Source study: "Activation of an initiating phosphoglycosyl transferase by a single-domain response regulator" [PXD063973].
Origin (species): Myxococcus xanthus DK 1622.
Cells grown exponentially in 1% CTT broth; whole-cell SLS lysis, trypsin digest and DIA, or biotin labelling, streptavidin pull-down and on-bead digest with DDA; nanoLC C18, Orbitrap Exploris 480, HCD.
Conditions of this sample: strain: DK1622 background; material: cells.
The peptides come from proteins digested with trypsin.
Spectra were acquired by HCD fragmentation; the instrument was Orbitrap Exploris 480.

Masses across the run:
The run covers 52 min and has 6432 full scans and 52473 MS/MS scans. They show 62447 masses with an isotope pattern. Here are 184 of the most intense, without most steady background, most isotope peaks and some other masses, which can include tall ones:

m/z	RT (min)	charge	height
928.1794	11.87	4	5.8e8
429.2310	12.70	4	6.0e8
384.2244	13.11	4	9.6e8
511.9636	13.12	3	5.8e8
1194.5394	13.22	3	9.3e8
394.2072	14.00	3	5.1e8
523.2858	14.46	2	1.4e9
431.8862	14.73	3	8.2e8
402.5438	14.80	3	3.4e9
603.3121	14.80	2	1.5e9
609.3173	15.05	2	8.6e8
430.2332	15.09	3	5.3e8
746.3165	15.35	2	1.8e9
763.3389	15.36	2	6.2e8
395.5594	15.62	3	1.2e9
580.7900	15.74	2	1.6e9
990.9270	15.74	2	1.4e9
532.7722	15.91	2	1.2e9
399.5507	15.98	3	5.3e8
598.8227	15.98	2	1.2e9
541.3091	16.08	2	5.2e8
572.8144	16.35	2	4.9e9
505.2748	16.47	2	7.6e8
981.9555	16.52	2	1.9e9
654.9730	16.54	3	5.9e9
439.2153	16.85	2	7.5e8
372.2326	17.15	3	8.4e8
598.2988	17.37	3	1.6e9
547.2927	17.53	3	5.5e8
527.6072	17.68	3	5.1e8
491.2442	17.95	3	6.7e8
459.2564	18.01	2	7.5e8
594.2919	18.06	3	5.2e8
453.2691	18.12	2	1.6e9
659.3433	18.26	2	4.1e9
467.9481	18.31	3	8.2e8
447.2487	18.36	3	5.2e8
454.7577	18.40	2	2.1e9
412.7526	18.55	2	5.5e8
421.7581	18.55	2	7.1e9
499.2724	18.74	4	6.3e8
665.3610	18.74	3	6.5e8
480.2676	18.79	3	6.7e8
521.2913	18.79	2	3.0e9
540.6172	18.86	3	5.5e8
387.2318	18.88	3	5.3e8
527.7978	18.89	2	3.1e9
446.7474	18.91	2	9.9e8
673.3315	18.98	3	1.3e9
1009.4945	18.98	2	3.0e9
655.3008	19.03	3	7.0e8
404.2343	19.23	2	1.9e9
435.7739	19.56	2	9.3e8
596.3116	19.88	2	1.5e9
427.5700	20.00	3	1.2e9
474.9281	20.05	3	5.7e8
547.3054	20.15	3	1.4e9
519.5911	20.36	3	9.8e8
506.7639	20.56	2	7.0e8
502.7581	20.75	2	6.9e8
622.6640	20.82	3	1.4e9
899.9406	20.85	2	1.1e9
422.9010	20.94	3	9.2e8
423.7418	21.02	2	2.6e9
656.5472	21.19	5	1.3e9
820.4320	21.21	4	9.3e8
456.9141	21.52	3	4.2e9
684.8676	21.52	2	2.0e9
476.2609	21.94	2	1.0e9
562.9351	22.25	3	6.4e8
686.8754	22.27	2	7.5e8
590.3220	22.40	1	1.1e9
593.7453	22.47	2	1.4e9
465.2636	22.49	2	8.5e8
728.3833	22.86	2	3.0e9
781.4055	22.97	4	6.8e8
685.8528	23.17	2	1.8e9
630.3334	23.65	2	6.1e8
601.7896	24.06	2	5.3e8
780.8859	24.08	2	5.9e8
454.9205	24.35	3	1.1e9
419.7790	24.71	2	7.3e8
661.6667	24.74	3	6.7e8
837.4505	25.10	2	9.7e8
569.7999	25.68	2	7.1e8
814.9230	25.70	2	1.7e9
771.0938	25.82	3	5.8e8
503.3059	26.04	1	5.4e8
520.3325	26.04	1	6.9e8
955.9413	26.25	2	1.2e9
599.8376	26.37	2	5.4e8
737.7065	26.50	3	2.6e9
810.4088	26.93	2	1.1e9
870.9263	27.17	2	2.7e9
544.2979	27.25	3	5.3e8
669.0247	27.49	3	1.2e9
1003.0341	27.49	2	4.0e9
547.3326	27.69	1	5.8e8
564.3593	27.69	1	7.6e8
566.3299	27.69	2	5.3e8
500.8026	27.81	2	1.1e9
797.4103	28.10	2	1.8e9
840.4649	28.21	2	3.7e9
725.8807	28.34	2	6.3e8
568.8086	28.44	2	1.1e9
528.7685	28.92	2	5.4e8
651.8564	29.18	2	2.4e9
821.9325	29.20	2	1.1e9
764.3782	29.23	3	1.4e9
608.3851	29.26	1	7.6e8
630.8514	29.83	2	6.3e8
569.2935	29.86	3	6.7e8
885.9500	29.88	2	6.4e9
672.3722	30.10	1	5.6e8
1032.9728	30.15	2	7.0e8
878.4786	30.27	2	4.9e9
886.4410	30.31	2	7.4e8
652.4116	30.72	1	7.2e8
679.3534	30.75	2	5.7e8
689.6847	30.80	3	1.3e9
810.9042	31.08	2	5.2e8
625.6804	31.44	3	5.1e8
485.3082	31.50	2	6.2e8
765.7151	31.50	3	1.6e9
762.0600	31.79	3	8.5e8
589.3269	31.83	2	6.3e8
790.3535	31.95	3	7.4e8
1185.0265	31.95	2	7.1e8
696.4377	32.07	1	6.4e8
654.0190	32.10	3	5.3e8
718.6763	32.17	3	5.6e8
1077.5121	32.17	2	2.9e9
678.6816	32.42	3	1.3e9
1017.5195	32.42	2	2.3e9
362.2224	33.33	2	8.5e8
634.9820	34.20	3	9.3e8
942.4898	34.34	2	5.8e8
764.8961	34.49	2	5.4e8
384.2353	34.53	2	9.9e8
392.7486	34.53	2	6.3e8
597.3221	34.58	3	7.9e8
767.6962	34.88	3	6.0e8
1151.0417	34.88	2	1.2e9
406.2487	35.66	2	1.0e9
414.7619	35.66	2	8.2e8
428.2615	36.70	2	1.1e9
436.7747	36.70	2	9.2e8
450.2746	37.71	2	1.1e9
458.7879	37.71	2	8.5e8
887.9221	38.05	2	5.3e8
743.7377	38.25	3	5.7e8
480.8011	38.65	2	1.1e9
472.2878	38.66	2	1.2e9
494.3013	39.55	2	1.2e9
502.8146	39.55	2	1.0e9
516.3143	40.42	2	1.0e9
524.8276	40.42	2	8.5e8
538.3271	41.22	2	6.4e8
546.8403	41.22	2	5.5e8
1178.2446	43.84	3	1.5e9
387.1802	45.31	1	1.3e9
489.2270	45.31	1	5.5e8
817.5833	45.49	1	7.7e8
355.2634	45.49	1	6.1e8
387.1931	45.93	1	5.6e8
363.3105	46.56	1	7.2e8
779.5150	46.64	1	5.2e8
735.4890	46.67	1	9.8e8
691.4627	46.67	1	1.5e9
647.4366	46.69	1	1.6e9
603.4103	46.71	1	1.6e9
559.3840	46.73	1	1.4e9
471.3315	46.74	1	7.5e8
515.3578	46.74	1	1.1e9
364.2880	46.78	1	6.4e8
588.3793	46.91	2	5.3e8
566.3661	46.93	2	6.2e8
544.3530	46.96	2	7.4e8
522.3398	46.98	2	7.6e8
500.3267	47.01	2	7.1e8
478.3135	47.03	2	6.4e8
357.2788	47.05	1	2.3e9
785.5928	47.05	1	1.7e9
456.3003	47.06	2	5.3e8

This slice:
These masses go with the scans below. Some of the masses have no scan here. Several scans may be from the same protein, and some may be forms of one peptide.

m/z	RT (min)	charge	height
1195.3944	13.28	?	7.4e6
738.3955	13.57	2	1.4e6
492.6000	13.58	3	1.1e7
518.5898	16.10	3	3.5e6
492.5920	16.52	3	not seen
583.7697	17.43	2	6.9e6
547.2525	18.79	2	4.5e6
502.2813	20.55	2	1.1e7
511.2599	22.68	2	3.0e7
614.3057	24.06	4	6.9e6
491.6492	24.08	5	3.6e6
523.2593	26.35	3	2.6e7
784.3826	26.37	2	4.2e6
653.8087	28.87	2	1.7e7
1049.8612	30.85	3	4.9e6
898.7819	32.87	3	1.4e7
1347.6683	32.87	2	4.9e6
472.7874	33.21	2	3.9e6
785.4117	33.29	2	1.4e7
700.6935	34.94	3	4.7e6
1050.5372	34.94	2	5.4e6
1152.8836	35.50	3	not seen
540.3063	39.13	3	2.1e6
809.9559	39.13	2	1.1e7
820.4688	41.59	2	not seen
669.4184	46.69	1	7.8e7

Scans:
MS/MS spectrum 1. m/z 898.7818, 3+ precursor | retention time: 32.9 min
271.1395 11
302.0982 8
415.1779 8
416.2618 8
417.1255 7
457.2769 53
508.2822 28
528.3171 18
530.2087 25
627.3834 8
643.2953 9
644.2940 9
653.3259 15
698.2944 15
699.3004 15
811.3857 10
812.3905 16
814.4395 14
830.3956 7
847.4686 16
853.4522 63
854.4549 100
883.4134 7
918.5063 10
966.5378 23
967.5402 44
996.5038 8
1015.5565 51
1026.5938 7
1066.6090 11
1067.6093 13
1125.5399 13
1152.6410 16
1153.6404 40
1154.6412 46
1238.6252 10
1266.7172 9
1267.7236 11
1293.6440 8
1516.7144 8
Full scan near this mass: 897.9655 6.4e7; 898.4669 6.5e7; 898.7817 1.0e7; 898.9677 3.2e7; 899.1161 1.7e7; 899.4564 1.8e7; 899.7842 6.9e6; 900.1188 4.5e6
Best candidate: AQAPEGVTELELYDYPAGYVAPGVGK - 99%
Fragment ions:
271.1395 → b3
457.2769 → y5
508.2822 → y11(2+)
528.3171 → y6
627.3834 → y7
653.3259 → b7
847.4686 → y9
883.4134 → b9
918.5063 → y10
996.5038 → b10
1015.5565 → y11
1125.5399 → b11
1238.6252 → b12
1293.6440 → y13
1516.7144 → b14
Probably co-isolated: DIDDAISVLPAGPDGALR (2+, m/z 897.97): y4 416.2618, b5 530.2087, b6 643.2953, y9 853.4522, y10 966.5378, y12 1152.6410

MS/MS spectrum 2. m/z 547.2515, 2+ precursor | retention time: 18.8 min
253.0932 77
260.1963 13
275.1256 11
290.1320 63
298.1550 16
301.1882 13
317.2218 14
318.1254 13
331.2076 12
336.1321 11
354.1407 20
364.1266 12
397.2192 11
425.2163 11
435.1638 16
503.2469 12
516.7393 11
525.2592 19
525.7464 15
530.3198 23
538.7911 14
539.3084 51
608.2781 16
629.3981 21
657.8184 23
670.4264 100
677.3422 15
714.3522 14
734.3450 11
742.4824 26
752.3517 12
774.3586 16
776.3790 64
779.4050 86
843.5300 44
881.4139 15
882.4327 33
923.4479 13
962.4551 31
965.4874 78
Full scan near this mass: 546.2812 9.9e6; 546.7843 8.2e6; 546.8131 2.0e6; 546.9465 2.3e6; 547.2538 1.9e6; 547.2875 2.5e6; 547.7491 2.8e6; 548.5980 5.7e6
Best candidate: MWDNTEIGK - 50% or other - 50%
Fragment ions:
290.1320 → a2
317.2218 → y3
318.1254 → b2
776.3790 → y7
962.4551 → y8

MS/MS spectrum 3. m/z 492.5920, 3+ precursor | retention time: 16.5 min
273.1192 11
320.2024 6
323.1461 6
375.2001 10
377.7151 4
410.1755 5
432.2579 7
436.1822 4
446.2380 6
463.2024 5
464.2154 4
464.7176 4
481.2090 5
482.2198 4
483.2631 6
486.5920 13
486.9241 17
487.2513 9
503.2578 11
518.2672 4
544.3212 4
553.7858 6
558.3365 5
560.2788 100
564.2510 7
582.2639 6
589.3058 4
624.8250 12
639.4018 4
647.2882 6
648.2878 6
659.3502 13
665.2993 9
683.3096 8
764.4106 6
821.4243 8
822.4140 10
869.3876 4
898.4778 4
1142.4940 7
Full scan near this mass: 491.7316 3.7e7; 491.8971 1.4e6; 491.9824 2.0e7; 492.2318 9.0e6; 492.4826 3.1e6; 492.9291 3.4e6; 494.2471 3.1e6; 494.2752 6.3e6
Best candidate: QVAAAHTEHVLGSR - 80% or other - 20%
Fragment ions:
432.2579 → y4
464.7176 → b9-NH3(2+)
486.5920 → parent-H2O(3+)
486.9241 → parent-NH3(3+)
518.2672 → y9(2+)
553.7858 → y10(2+)
589.3058 → y11(2+)
624.8250 → y12(2+)
898.4778 → y8

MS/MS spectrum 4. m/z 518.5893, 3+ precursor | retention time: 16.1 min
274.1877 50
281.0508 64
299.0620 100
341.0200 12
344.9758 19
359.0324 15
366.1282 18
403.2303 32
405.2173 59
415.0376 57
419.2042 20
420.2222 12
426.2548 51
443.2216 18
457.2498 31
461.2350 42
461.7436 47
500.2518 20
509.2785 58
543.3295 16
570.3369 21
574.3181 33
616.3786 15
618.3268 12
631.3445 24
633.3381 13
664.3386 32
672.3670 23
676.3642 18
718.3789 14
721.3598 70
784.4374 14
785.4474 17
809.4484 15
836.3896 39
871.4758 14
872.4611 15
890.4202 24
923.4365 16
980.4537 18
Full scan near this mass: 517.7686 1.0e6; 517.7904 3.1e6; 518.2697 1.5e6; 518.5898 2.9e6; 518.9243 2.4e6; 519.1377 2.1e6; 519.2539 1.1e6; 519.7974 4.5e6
Best candidate: KSASSLGSDGFNEVR - 99%
Fragment ions:
274.1877 → y2
403.2303 → y3
443.2216 → b5-H2O
461.2350 → b5
500.2518 → y4-NH3
574.3181 → b6
631.3445 → b7
664.3386 → y5
718.3789 → b8
721.3598 → y6
836.3896 → y7
890.4202 → b10
923.4365 → y8
980.4537 → y9

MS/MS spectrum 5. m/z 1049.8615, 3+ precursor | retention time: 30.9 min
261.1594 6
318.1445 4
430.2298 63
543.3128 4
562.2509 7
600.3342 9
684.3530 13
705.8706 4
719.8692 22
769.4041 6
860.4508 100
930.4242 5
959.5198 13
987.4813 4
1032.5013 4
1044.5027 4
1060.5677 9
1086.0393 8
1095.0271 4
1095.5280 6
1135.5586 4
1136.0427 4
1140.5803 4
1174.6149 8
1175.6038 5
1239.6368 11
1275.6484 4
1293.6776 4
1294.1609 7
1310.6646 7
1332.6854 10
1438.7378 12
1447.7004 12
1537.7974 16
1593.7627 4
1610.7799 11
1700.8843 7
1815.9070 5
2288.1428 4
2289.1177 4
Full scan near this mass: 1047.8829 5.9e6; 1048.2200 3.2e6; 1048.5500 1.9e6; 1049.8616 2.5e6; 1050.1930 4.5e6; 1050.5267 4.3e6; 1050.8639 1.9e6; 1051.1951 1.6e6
Best candidate: FLEGDPDRPLVAGAVYN[+0.9840]GTNTVPYGLPGEK - 99%
Fragment ions:
261.1594 → b2
318.1445 → PYG internal
430.2298 → y4
543.3128 → y5
562.2509 → b5
600.3342 → y6
684.3530 → b13(2+)
719.8692 → b14(2+)
769.4041 → b15(2+)
860.4508 → y8
930.4242 → b8
959.5198 → y9
987.4813 → b19(2+)
1044.5027 → b20(2+)
1060.5677 → y10
1086.0393 → b21-H2O(2+)
1095.0271 → b21(2+)
1095.5280 → b21(2+) M+1
1135.5586 → b22-H2O(2+)
1136.0427 → b22-NH3(2+)
1140.5803 → b10
1174.6149 → y11
1239.6368 → b11
1275.6484 → y12
1293.6776 → y25(2+)
1310.6646 → b12
1332.6854 → y13
1438.7378 → b14
1447.7004 → y14
1537.7974 → b15
1593.7627 → y15-NH3
1610.7799 → y15
1700.8843 → b16
1815.9070 → b17
2288.1428 → b22

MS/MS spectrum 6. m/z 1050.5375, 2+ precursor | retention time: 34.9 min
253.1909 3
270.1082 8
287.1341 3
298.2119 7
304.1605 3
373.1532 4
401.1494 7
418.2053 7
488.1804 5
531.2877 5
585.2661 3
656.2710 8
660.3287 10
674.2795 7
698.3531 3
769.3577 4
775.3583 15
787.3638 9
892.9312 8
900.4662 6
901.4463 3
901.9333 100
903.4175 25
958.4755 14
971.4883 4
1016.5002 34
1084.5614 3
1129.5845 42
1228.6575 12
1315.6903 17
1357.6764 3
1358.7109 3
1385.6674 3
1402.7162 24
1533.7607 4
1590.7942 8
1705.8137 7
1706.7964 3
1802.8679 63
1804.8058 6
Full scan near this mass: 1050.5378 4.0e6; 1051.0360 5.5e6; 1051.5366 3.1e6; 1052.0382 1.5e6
Best candidate: ALIPDGMSSVLLQDEINER - 99%
Fragment ions:
270.1082 → PDG internal
287.1341 → y2-NH3
298.2119 → b3
304.1605 → y2
401.1494 → PDGM internal
418.2053 → y3
488.1804 → PDGMS internal
531.2877 → y4
660.3287 → y5
698.3531 → b7
775.3583 → y6
892.9312 → y16-H2O(2+)
901.9333 → y16(2+)
903.4175 → y7
958.4755 → y17(2+)
971.4883 → b10
1016.5002 → y8
1084.5614 → b11
1129.5845 → y9
1228.6575 → y10
1315.6903 → y11
1402.7162 → y12
1533.7607 → y13
1590.7942 → y14
1705.8137 → y15
1802.8679 → y16

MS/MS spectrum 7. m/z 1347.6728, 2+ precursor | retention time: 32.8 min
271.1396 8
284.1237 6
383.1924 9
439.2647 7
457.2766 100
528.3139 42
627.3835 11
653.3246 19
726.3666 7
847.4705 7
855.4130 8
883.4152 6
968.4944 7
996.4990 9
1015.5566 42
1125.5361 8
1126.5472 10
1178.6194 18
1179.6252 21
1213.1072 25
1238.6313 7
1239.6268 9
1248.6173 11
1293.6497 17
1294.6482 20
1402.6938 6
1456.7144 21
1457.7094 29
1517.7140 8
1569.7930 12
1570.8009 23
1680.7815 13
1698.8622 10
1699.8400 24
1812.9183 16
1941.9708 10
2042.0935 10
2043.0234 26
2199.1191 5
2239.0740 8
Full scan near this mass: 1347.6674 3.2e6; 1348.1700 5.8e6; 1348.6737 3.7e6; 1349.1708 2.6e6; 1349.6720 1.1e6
Same neutral mass as scan 1, at another charge and at about the same time. Recurring here: that scan's b11, b12, y5, y6, y7, y9, y11 and y13.
Best candidate: AQAPEGVTELELYDYPAGYVAPGVGK - 99%
Fragment ions:
271.1396 → b3
284.1237 → PEG internal
383.1924 → PEGV internal
457.2766 → y5
528.3139 → y6
627.3835 → y7
653.3246 → b7
847.4705 → y9
883.4152 → b9
996.4990 → b10
1015.5566 → y11
1125.5361 → b11
1126.5472 → b11 M+1
1178.6194 → y12
1179.6252 → y12 M+1
1238.6313 → b12
1239.6268 → b12 M+1
1293.6497 → y13
1294.6482 → y13 M+1
1456.7144 → y14
1457.7094 → y14 M+1
1569.7930 → y15

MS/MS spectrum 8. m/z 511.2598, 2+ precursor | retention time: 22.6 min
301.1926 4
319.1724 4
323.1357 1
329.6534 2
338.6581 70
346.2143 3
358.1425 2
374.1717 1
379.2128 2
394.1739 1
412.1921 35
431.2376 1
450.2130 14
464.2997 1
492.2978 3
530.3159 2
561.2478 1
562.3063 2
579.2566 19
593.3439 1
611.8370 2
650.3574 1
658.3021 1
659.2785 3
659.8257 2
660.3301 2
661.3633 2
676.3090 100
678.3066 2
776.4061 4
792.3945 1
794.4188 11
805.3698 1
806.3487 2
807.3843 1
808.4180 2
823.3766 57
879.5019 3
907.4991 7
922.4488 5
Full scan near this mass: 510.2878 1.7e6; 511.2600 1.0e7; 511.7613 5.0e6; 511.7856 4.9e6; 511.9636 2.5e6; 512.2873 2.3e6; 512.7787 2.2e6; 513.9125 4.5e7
Best candidate: VVFPEMSGR - 99%
Fragment ions:
319.1724 → y3
329.6534 → y6-H2O(2+)
338.6581 → y6(2+)
346.2143 → b3
358.1425 → PEM internal
374.1717 → FPE internal
412.1921 → y7(2+)
450.2130 → y4
561.2478 → y5-H2O
579.2566 → y5
658.3021 → y6-H2O
659.2785 → y6-NH3
676.3090 → y6
805.3698 → y7-H2O
806.3487 → y7-NH3
823.3766 → y7
922.4488 → y8

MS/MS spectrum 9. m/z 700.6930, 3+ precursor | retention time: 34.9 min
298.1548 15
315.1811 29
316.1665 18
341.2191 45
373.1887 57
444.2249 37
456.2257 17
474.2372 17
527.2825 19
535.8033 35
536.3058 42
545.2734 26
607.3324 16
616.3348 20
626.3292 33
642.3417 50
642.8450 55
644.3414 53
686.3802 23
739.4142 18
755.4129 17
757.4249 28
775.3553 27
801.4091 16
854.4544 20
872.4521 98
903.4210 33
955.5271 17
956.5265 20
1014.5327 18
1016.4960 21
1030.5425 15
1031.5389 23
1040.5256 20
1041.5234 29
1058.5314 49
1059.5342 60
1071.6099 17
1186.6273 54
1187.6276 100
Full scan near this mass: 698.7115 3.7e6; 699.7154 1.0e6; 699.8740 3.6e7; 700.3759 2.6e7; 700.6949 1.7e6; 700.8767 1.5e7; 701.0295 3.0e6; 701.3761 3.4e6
Same neutral mass as scan 6, at another charge and at about the same time. Shared peaks include that scan's y6, y7 and y8.
Best candidate: ALIPDGMSSVLLQDEINER - 60% or other - 40%
Fragment ions:
775.3553 → y6
903.4210 → y7
1016.4960 → y8

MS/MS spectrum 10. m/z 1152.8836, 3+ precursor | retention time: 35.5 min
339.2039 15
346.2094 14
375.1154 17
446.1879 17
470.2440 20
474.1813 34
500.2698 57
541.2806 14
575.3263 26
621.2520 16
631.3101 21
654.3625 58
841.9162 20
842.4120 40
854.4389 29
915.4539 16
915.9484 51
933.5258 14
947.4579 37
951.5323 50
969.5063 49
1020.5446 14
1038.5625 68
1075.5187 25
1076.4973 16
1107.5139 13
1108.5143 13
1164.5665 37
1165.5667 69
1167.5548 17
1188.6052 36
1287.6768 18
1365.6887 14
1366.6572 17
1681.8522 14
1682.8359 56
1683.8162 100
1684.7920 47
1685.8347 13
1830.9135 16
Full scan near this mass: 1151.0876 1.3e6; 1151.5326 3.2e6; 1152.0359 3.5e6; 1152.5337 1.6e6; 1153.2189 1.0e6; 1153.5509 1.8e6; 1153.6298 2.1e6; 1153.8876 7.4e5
Best candidate: SHDEEVEGNQTMTVGGNLTGLVLQGAMENVGAAK - 60% or other - 40%
Fragment ions:
346.2094 → y4
947.4579 → y10
1075.5187 → y11
1076.4973 → b21-H2O(2+)
1188.6052 → y12
1287.6768 → y13

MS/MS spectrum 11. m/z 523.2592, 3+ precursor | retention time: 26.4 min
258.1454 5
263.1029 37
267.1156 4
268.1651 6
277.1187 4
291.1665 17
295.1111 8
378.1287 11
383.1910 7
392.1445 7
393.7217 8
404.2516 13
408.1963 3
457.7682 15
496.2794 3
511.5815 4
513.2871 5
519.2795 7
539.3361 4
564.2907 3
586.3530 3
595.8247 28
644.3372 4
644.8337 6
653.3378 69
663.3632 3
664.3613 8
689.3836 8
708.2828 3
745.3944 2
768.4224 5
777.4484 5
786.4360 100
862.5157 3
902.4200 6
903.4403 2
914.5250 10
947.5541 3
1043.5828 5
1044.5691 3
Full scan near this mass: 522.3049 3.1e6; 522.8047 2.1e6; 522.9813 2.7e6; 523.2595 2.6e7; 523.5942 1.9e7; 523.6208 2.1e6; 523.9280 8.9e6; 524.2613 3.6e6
Best candidate: DFDFEKPGLDISGK - 99%
Fragment ions:
258.1454 → EK internal
263.1029 → b2
268.1651 → PGL internal
277.1187 → FE internal
291.1665 → y3
378.1287 → b3
383.1910 → PGLD internal
392.1445 → DFE internal
393.7217 → y8(2+)
404.2516 → y4
457.7682 → y9(2+)
496.2794 → PGLDI internal
513.2871 → y10-H2O(2+)
519.2795 → y5
595.8247 → y11(2+)
644.3372 → y12-H2O(2+)
653.3378 → y12(2+)
689.3836 → y7
768.4224 → y8-H2O
786.4360 → y8
914.5250 → y9
1043.5828 → y10

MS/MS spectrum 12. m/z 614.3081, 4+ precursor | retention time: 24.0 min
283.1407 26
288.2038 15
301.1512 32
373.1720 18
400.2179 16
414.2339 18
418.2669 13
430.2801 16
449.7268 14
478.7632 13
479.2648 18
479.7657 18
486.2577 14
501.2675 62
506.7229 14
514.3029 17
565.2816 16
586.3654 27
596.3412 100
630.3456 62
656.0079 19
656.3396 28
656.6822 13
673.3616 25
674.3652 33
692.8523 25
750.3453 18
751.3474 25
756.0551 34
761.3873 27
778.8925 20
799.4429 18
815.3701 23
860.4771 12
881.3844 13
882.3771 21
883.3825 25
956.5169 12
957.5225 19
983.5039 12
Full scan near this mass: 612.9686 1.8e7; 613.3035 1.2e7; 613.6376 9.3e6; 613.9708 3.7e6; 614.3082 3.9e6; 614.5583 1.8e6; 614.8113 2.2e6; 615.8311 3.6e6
Best candidate: GMDGKPIKDQPFELHMPDGTIK - 90%
Fragment ions:
301.1512 → DGK internal
418.2669 → y4
449.7268 → y8(2+)
565.2816 → b15(3+)
630.3456 → y6
656.0079 → y17(3+)
656.3396 → y17(3+) M+1
692.8523 → y12(2+)
756.0551 → y20(3+)
761.3873 → y7
778.8925 → b14(2+)
983.5039 → y17(2+)
Probably co-isolated: KGTSNFDMPSVNEALAR (3+, m/z 612.97): y4 430.2801, y6 673.3616, b7 750.3453, b8 881.3844, y9 956.5169

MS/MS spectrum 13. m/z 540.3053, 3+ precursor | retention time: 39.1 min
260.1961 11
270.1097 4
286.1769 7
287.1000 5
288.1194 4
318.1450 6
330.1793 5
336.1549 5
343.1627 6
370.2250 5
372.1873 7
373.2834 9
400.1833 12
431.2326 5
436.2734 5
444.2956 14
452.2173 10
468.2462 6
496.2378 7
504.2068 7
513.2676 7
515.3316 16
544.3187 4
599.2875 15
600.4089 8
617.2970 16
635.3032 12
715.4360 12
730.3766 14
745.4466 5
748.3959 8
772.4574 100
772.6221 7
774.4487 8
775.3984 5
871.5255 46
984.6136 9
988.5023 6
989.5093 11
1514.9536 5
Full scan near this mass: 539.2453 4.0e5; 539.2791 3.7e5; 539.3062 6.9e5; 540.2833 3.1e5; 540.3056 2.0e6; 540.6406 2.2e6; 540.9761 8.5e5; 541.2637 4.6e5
Best candidate: ADTFSLLVGDNLILK - 99%
Fragment ions:
260.1961 → y2
270.1097 → b3-H2O
287.1000 → GDN internal
288.1194 → b3
318.1450 → TFS-H2O internal
336.1549 → TFS internal
343.1627 → DNL internal
373.2834 → y3
400.1833 → GDNL internal
436.2734 → y8(2+)
504.2068 → b5-H2O
600.4089 → y5
617.2970 → b6-H2O
635.3032 → b6
715.4360 → y6
730.3766 → b7-H2O
748.3959 → b7
772.4574 → y7
774.4487 → y14(2+)
871.5255 → y8
984.6136 → y9

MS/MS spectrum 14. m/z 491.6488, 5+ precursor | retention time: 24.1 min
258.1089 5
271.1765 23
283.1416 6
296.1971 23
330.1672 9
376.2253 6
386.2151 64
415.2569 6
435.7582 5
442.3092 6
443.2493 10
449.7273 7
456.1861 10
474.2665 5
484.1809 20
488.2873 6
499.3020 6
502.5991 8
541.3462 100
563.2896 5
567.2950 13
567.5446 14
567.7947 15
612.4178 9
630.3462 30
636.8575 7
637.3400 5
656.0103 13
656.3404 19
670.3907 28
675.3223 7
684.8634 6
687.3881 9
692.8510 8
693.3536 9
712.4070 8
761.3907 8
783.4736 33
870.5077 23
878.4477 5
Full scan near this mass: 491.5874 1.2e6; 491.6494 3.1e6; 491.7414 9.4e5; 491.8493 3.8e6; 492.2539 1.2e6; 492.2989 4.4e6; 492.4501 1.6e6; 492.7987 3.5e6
Same neutral mass as scan 12, at another charge and at about the same time. Recurring here: scan 12's y6, y7, y8(2+), y12(2+) and y17(3+).
Best candidate: GMDGKPIKDQPFELHMPDGTIK - 90%
Fragment ions:
449.7273 → y8(2+)
630.3462 → y6
656.0103 → y17(3+)
656.3404 → y17(3+) M+1
692.8510 → y12(2+)
693.3536 → y12(2+) M+1
761.3907 → y7
878.4477 → y15(2+)
Probably co-isolated: LSLEPVAVR (2+, m/z 492.30): b4 443.2493, y5 541.3462, y6 670.3907, y7 783.4736, y8 870.5077

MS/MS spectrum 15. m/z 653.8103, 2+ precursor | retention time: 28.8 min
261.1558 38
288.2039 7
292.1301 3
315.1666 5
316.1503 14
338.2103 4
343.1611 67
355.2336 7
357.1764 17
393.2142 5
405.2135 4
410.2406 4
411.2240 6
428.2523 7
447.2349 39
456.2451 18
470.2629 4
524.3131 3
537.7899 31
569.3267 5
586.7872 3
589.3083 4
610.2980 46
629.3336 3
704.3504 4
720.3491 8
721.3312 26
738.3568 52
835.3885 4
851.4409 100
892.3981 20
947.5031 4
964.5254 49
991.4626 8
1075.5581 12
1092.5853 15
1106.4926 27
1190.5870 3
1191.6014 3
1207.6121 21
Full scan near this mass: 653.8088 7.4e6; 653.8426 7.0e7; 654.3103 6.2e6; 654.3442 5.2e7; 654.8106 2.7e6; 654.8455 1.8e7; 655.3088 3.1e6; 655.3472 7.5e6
Best candidate: TVDVGMDWDLR - 90%
Fragment ions:
288.2039 → y2
316.1503 → b3
589.3083 → y4
892.3981 → y7
991.4626 → y8
1106.4926 → y9
Probably co-isolated: VDQLLQYWGGK (2+, m/z 653.84): y3 261.1558, b3 343.1611, y4 447.2349, b4 456.2451, b5 569.3267, y5 610.2980, y6 738.3568, y7 851.4409, y8 964.5254, y9 1092.5853, y10 1207.6121

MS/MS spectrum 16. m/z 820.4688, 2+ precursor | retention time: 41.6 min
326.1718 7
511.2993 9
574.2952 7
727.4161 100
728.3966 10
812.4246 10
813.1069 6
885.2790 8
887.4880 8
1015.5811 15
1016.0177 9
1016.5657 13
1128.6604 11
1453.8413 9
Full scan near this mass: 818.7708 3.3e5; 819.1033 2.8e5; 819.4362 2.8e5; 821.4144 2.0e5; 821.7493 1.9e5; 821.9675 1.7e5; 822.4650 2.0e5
Best candidate: SVPDILKDVLDAAGVK - 90%
Fragment ions:
326.1718 → PDI internal
727.4161 → y14(2+)
887.4880 → y9
1015.5811 → y10
1128.6604 → y11
1453.8413 → y14

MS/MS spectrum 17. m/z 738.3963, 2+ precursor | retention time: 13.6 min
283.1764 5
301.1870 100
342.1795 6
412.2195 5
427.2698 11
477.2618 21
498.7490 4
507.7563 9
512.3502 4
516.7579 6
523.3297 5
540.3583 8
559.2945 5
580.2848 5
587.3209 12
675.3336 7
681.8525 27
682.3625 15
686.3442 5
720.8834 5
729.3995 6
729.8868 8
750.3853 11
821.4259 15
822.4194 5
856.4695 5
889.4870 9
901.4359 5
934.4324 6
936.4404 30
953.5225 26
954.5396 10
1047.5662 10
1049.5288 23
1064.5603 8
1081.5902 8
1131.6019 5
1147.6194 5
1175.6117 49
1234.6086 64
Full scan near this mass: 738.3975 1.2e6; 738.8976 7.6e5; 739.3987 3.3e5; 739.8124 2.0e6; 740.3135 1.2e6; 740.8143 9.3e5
Best candidate: LKGQIDAYSAQPGK - 99%
Fragment ions:
283.1764 → y3-H2O
301.1870 → y3
412.2195 → y4-NH3
427.2698 → b4
516.7579 → y10-NH3(2+)
523.3297 → b5-NH3
540.3583 → b5
580.2848 → y11-H2O(2+)
587.3209 → y6
681.8525 → y13(2+)
729.3995 → parent-H2O(2+)
729.8868 → parent-NH3(2+)
750.3853 → y7
821.4259 → y8
889.4870 → b8
936.4404 → y9
1047.5662 → b10
1049.5288 → y10
1147.6194 → a11
1175.6117 → b11
1234.6086 → y12

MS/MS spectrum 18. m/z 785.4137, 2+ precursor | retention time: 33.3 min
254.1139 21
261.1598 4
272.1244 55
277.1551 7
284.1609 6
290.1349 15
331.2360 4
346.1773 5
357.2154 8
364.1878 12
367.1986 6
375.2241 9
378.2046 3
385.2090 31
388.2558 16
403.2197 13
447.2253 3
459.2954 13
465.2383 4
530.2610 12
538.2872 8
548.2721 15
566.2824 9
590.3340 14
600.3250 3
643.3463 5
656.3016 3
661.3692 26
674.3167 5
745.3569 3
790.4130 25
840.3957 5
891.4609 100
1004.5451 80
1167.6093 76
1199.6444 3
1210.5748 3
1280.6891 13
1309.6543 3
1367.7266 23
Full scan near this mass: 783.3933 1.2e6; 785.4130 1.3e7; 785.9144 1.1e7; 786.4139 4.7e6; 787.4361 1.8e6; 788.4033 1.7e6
Best candidate: TTSLYITEAMAGLAK - 99%
Fragment ions:
272.1244 → b3-H2O
277.1551 → LY internal
290.1349 → b3
331.2360 → y3
346.1773 → SLY-H2O internal
364.1878 → SLY internal
375.2241 → a4
378.2046 → YIT internal
385.2090 → b4-H2O
388.2558 → y4
403.2197 → b4
459.2954 → y5
465.2383 → TSLY internal
538.2872 → a5
548.2721 → b5-H2O
566.2824 → b5
590.3340 → y6
661.3692 → y7
790.4130 → y8
891.4609 → y9
1004.5451 → y10
1167.6093 → y11
1280.6891 → y12
1367.7266 → y13

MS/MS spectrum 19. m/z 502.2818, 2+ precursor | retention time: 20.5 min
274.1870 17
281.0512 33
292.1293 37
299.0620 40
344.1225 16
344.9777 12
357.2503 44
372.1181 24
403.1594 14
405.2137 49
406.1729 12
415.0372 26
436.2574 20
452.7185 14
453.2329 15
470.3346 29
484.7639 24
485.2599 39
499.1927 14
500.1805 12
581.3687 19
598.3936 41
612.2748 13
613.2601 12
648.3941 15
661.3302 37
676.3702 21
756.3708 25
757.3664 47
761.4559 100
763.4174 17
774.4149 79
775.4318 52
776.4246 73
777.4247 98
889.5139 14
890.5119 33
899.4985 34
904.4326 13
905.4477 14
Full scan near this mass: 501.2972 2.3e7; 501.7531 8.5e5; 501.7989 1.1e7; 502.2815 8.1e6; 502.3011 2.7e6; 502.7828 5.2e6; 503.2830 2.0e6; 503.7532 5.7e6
Best candidate: NQYQLLPK - 99%
Fragment ions:
357.2503 → y3
405.2137 → YQL internal
406.1729 → b3
470.3346 → y4
581.3687 → y5-NH3
598.3936 → y5
761.4559 → y6
889.5139 → y7

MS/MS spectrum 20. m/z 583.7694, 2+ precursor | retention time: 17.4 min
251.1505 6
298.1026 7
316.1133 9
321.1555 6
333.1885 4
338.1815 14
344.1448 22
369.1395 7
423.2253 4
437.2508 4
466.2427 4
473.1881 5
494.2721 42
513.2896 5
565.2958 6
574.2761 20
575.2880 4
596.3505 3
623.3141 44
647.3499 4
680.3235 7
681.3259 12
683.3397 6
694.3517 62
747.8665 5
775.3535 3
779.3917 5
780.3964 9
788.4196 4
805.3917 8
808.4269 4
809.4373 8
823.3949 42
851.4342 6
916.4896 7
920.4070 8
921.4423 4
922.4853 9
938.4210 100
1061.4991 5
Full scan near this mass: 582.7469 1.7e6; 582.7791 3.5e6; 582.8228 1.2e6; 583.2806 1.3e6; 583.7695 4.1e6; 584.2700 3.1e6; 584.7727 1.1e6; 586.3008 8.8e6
Best candidate: DLDEAEGVYR - 99%
Fragment ions:
298.1026 → DEA-H2O internal
316.1133 → DEA internal
321.1555 → y2-NH3
338.1815 → y2
344.1448 → b3
437.2508 → y3
473.1881 → b4
494.2721 → y4
623.3141 → y5
694.3517 → y6
823.3949 → y7
920.4070 → y8-H2O
938.4210 → y8
Probably co-isolated: QDAAVDAAFEK (2+, m/z 582.78): y3 423.2253, y5 565.2958, y6 680.3235, y7 779.3917

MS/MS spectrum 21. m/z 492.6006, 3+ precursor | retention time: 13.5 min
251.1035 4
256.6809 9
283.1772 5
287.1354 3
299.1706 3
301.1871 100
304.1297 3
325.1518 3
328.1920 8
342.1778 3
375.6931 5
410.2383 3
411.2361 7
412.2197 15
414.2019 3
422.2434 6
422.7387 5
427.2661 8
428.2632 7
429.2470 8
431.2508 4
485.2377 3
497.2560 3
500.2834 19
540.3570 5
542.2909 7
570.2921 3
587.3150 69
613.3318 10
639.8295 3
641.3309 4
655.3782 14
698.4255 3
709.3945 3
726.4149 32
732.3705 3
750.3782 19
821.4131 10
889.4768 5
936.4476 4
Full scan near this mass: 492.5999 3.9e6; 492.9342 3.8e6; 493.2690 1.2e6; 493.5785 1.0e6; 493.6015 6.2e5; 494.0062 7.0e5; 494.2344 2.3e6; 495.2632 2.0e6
The same neutral mass as scan 17, at another charge and at about the same time. Recurring here: that scan's b4, b8, y3, y6, y7, y8 and y9.
Best candidate: LKGQIDAYSAQPGK - 99%
Fragment ions:
251.1035 → YS internal
283.1772 → y3-H2O
287.1354 → SAQ internal
299.1706 → GQI internal
301.1871 → y3
328.1920 → b6(2+)
375.6931 → y7(2+)
410.2383 → b4-NH3
411.2361 → y4-H2O
412.2197 → y4-NH3
414.2019 → GQID internal
427.2661 → b4
429.2470 → y4
500.2834 → y5
570.2921 → y6-NH3
587.3150 → y6
655.3782 → b6
709.3945 → b7-NH3
726.4149 → b7
732.3705 → y7-H2O
750.3782 → y7
821.4131 → y8
889.4768 → b8
936.4476 → y9

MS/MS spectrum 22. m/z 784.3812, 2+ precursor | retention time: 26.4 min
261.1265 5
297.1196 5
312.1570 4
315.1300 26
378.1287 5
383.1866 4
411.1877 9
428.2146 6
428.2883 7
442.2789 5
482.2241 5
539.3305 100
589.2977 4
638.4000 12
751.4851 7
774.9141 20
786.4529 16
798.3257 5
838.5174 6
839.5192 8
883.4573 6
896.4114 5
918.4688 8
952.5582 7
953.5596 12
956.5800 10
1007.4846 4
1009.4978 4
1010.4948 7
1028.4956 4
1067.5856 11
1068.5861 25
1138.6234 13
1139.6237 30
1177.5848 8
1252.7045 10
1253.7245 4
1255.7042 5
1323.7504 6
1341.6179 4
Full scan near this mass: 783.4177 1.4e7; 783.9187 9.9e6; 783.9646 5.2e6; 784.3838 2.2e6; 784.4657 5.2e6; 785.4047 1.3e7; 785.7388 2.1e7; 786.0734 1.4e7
Best candidate: DFDFEKPGLDISGK - 60% or other - 40%
Fragment ions:
378.1287 → b3

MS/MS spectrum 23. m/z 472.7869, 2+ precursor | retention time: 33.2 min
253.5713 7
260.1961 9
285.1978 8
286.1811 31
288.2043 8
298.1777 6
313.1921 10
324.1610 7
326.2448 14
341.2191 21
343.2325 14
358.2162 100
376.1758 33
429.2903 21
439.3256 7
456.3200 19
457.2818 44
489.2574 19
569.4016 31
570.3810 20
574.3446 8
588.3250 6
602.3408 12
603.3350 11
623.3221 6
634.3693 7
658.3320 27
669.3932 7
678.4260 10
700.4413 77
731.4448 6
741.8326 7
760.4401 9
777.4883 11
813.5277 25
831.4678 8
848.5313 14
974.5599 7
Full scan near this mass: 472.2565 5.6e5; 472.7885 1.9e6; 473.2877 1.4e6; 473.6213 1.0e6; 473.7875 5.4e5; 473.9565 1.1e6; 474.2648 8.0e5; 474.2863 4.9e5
Best candidate: MLMLLVKP - 99%
Fragment ions:
326.2448 → LLV internal
343.2325 → y3
358.2162 → LML internal
376.1758 → b3
456.3200 → y4
457.2818 → MLLV internal
489.2574 → b4
569.4016 → y5
574.3446 → a5
602.3408 → b5
700.4413 → y6
813.5277 → y7

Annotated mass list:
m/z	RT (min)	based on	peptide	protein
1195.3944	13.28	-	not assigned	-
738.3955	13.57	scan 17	LKGQIDAYSAQPGK	Membrane protein (Q1CY80)
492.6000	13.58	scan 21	LKGQIDAYSAQPGK	Membrane protein (Q1CY80)
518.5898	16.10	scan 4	KSASSLGSDGFNEVR	Rhs element Vgr family protein (Q1D0W1)
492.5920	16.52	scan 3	QVAAAHTEHVLGSR (uncertain)	Rhs element Vgr family protein (Q1D0W1), if the peptide is right
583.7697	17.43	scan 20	DLDEAEGVYR	Membrane protein (Q1CY80)
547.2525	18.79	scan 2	MWDNTEIGK (uncertain)	Membrane protein (Q1CY80), if the peptide is right
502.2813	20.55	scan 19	NQYQLLPK	Rhs element Vgr family protein (Q1D0W1)
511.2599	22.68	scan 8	VVFPEMSGR	Rhs element Vgr family protein (Q1D0W1)
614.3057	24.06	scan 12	GMDGKPIKDQPFELHMPDGTIK	Rhs element Vgr family protein (Q1D0W1)
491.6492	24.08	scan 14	GMDGKPIKDQPFELHMPDGTIK	Rhs element Vgr family protein (Q1D0W1)
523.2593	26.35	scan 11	DFDFEKPGLDISGK	Rhs element Vgr family protein (Q1D0W1)
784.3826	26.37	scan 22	DFDFEKPGLDISGK (uncertain)	Rhs element Vgr family protein (Q1D0W1), if the peptide is right
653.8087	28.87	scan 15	TVDVGMDWDLR	Rhs element Vgr family protein (Q1D0W1)
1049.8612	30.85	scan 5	FLEGDPDRPLVAGAVYN[+0.9840]GTNTVPYGLPGEK	Rhs element Vgr family protein (Q1D0W1)
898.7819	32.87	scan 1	AQAPEGVTELELYDYPAGYVAPGVGK	Rhs element Vgr family protein (Q1D0W1)
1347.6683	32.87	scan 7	AQAPEGVTELELYDYPAGYVAPGVGK	Rhs element Vgr family protein (Q1D0W1)
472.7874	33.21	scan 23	MLMLLVKP	Membrane protein (Q1CY80)
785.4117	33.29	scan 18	TTSLYITEAMAGLAK	Rhs element Vgr family protein (Q1D0W1)
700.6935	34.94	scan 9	ALIPDGMSSVLLQDEINER (uncertain)	Membrane protein (Q1CY80), if the peptide is right
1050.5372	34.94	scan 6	ALIPDGMSSVLLQDEINER	Membrane protein (Q1CY80)
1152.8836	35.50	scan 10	SHDEEVEGNQTMTVGGNLTGLVLQGAMENVGAAK (uncertain)	Rhs element Vgr family protein (Q1D0W1), if the peptide is right
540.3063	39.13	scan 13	ADTFSLLVGDNLILK	Rhs element Vgr family protein (Q1D0W1)
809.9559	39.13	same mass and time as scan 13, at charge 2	ADTFSLLVGDNLILK	Rhs element Vgr family protein (Q1D0W1)
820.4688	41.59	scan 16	SVPDILKDVLDAAGVK	Rhs element Vgr family protein (Q1D0W1)
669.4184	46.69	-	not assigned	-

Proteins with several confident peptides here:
- Scans 1, 4, 5, 7, 8, 11, 12, 13, 14, 15, 16, 18 and 19: 11 peptides of Rhs element Vgr family protein (MXAN_5573, Q1D0W1). These scans cover residues 118-133, 233-272, 345-352, 438-467, 473-487, 650-660, 680-694, 700-714, 777-798 and 820-828 of its 833 residues. Scans 3, 10 and 22 may belong here too.
- Scans 6, 17, 20, 21 and 23: 4 peptides of Membrane protein (MXAN_6520, Q1CY80). These scans cover residues 196-203, 220-233, 508-526 and 540-549 of its 894 residues. Scans 2 and 9 may belong here too.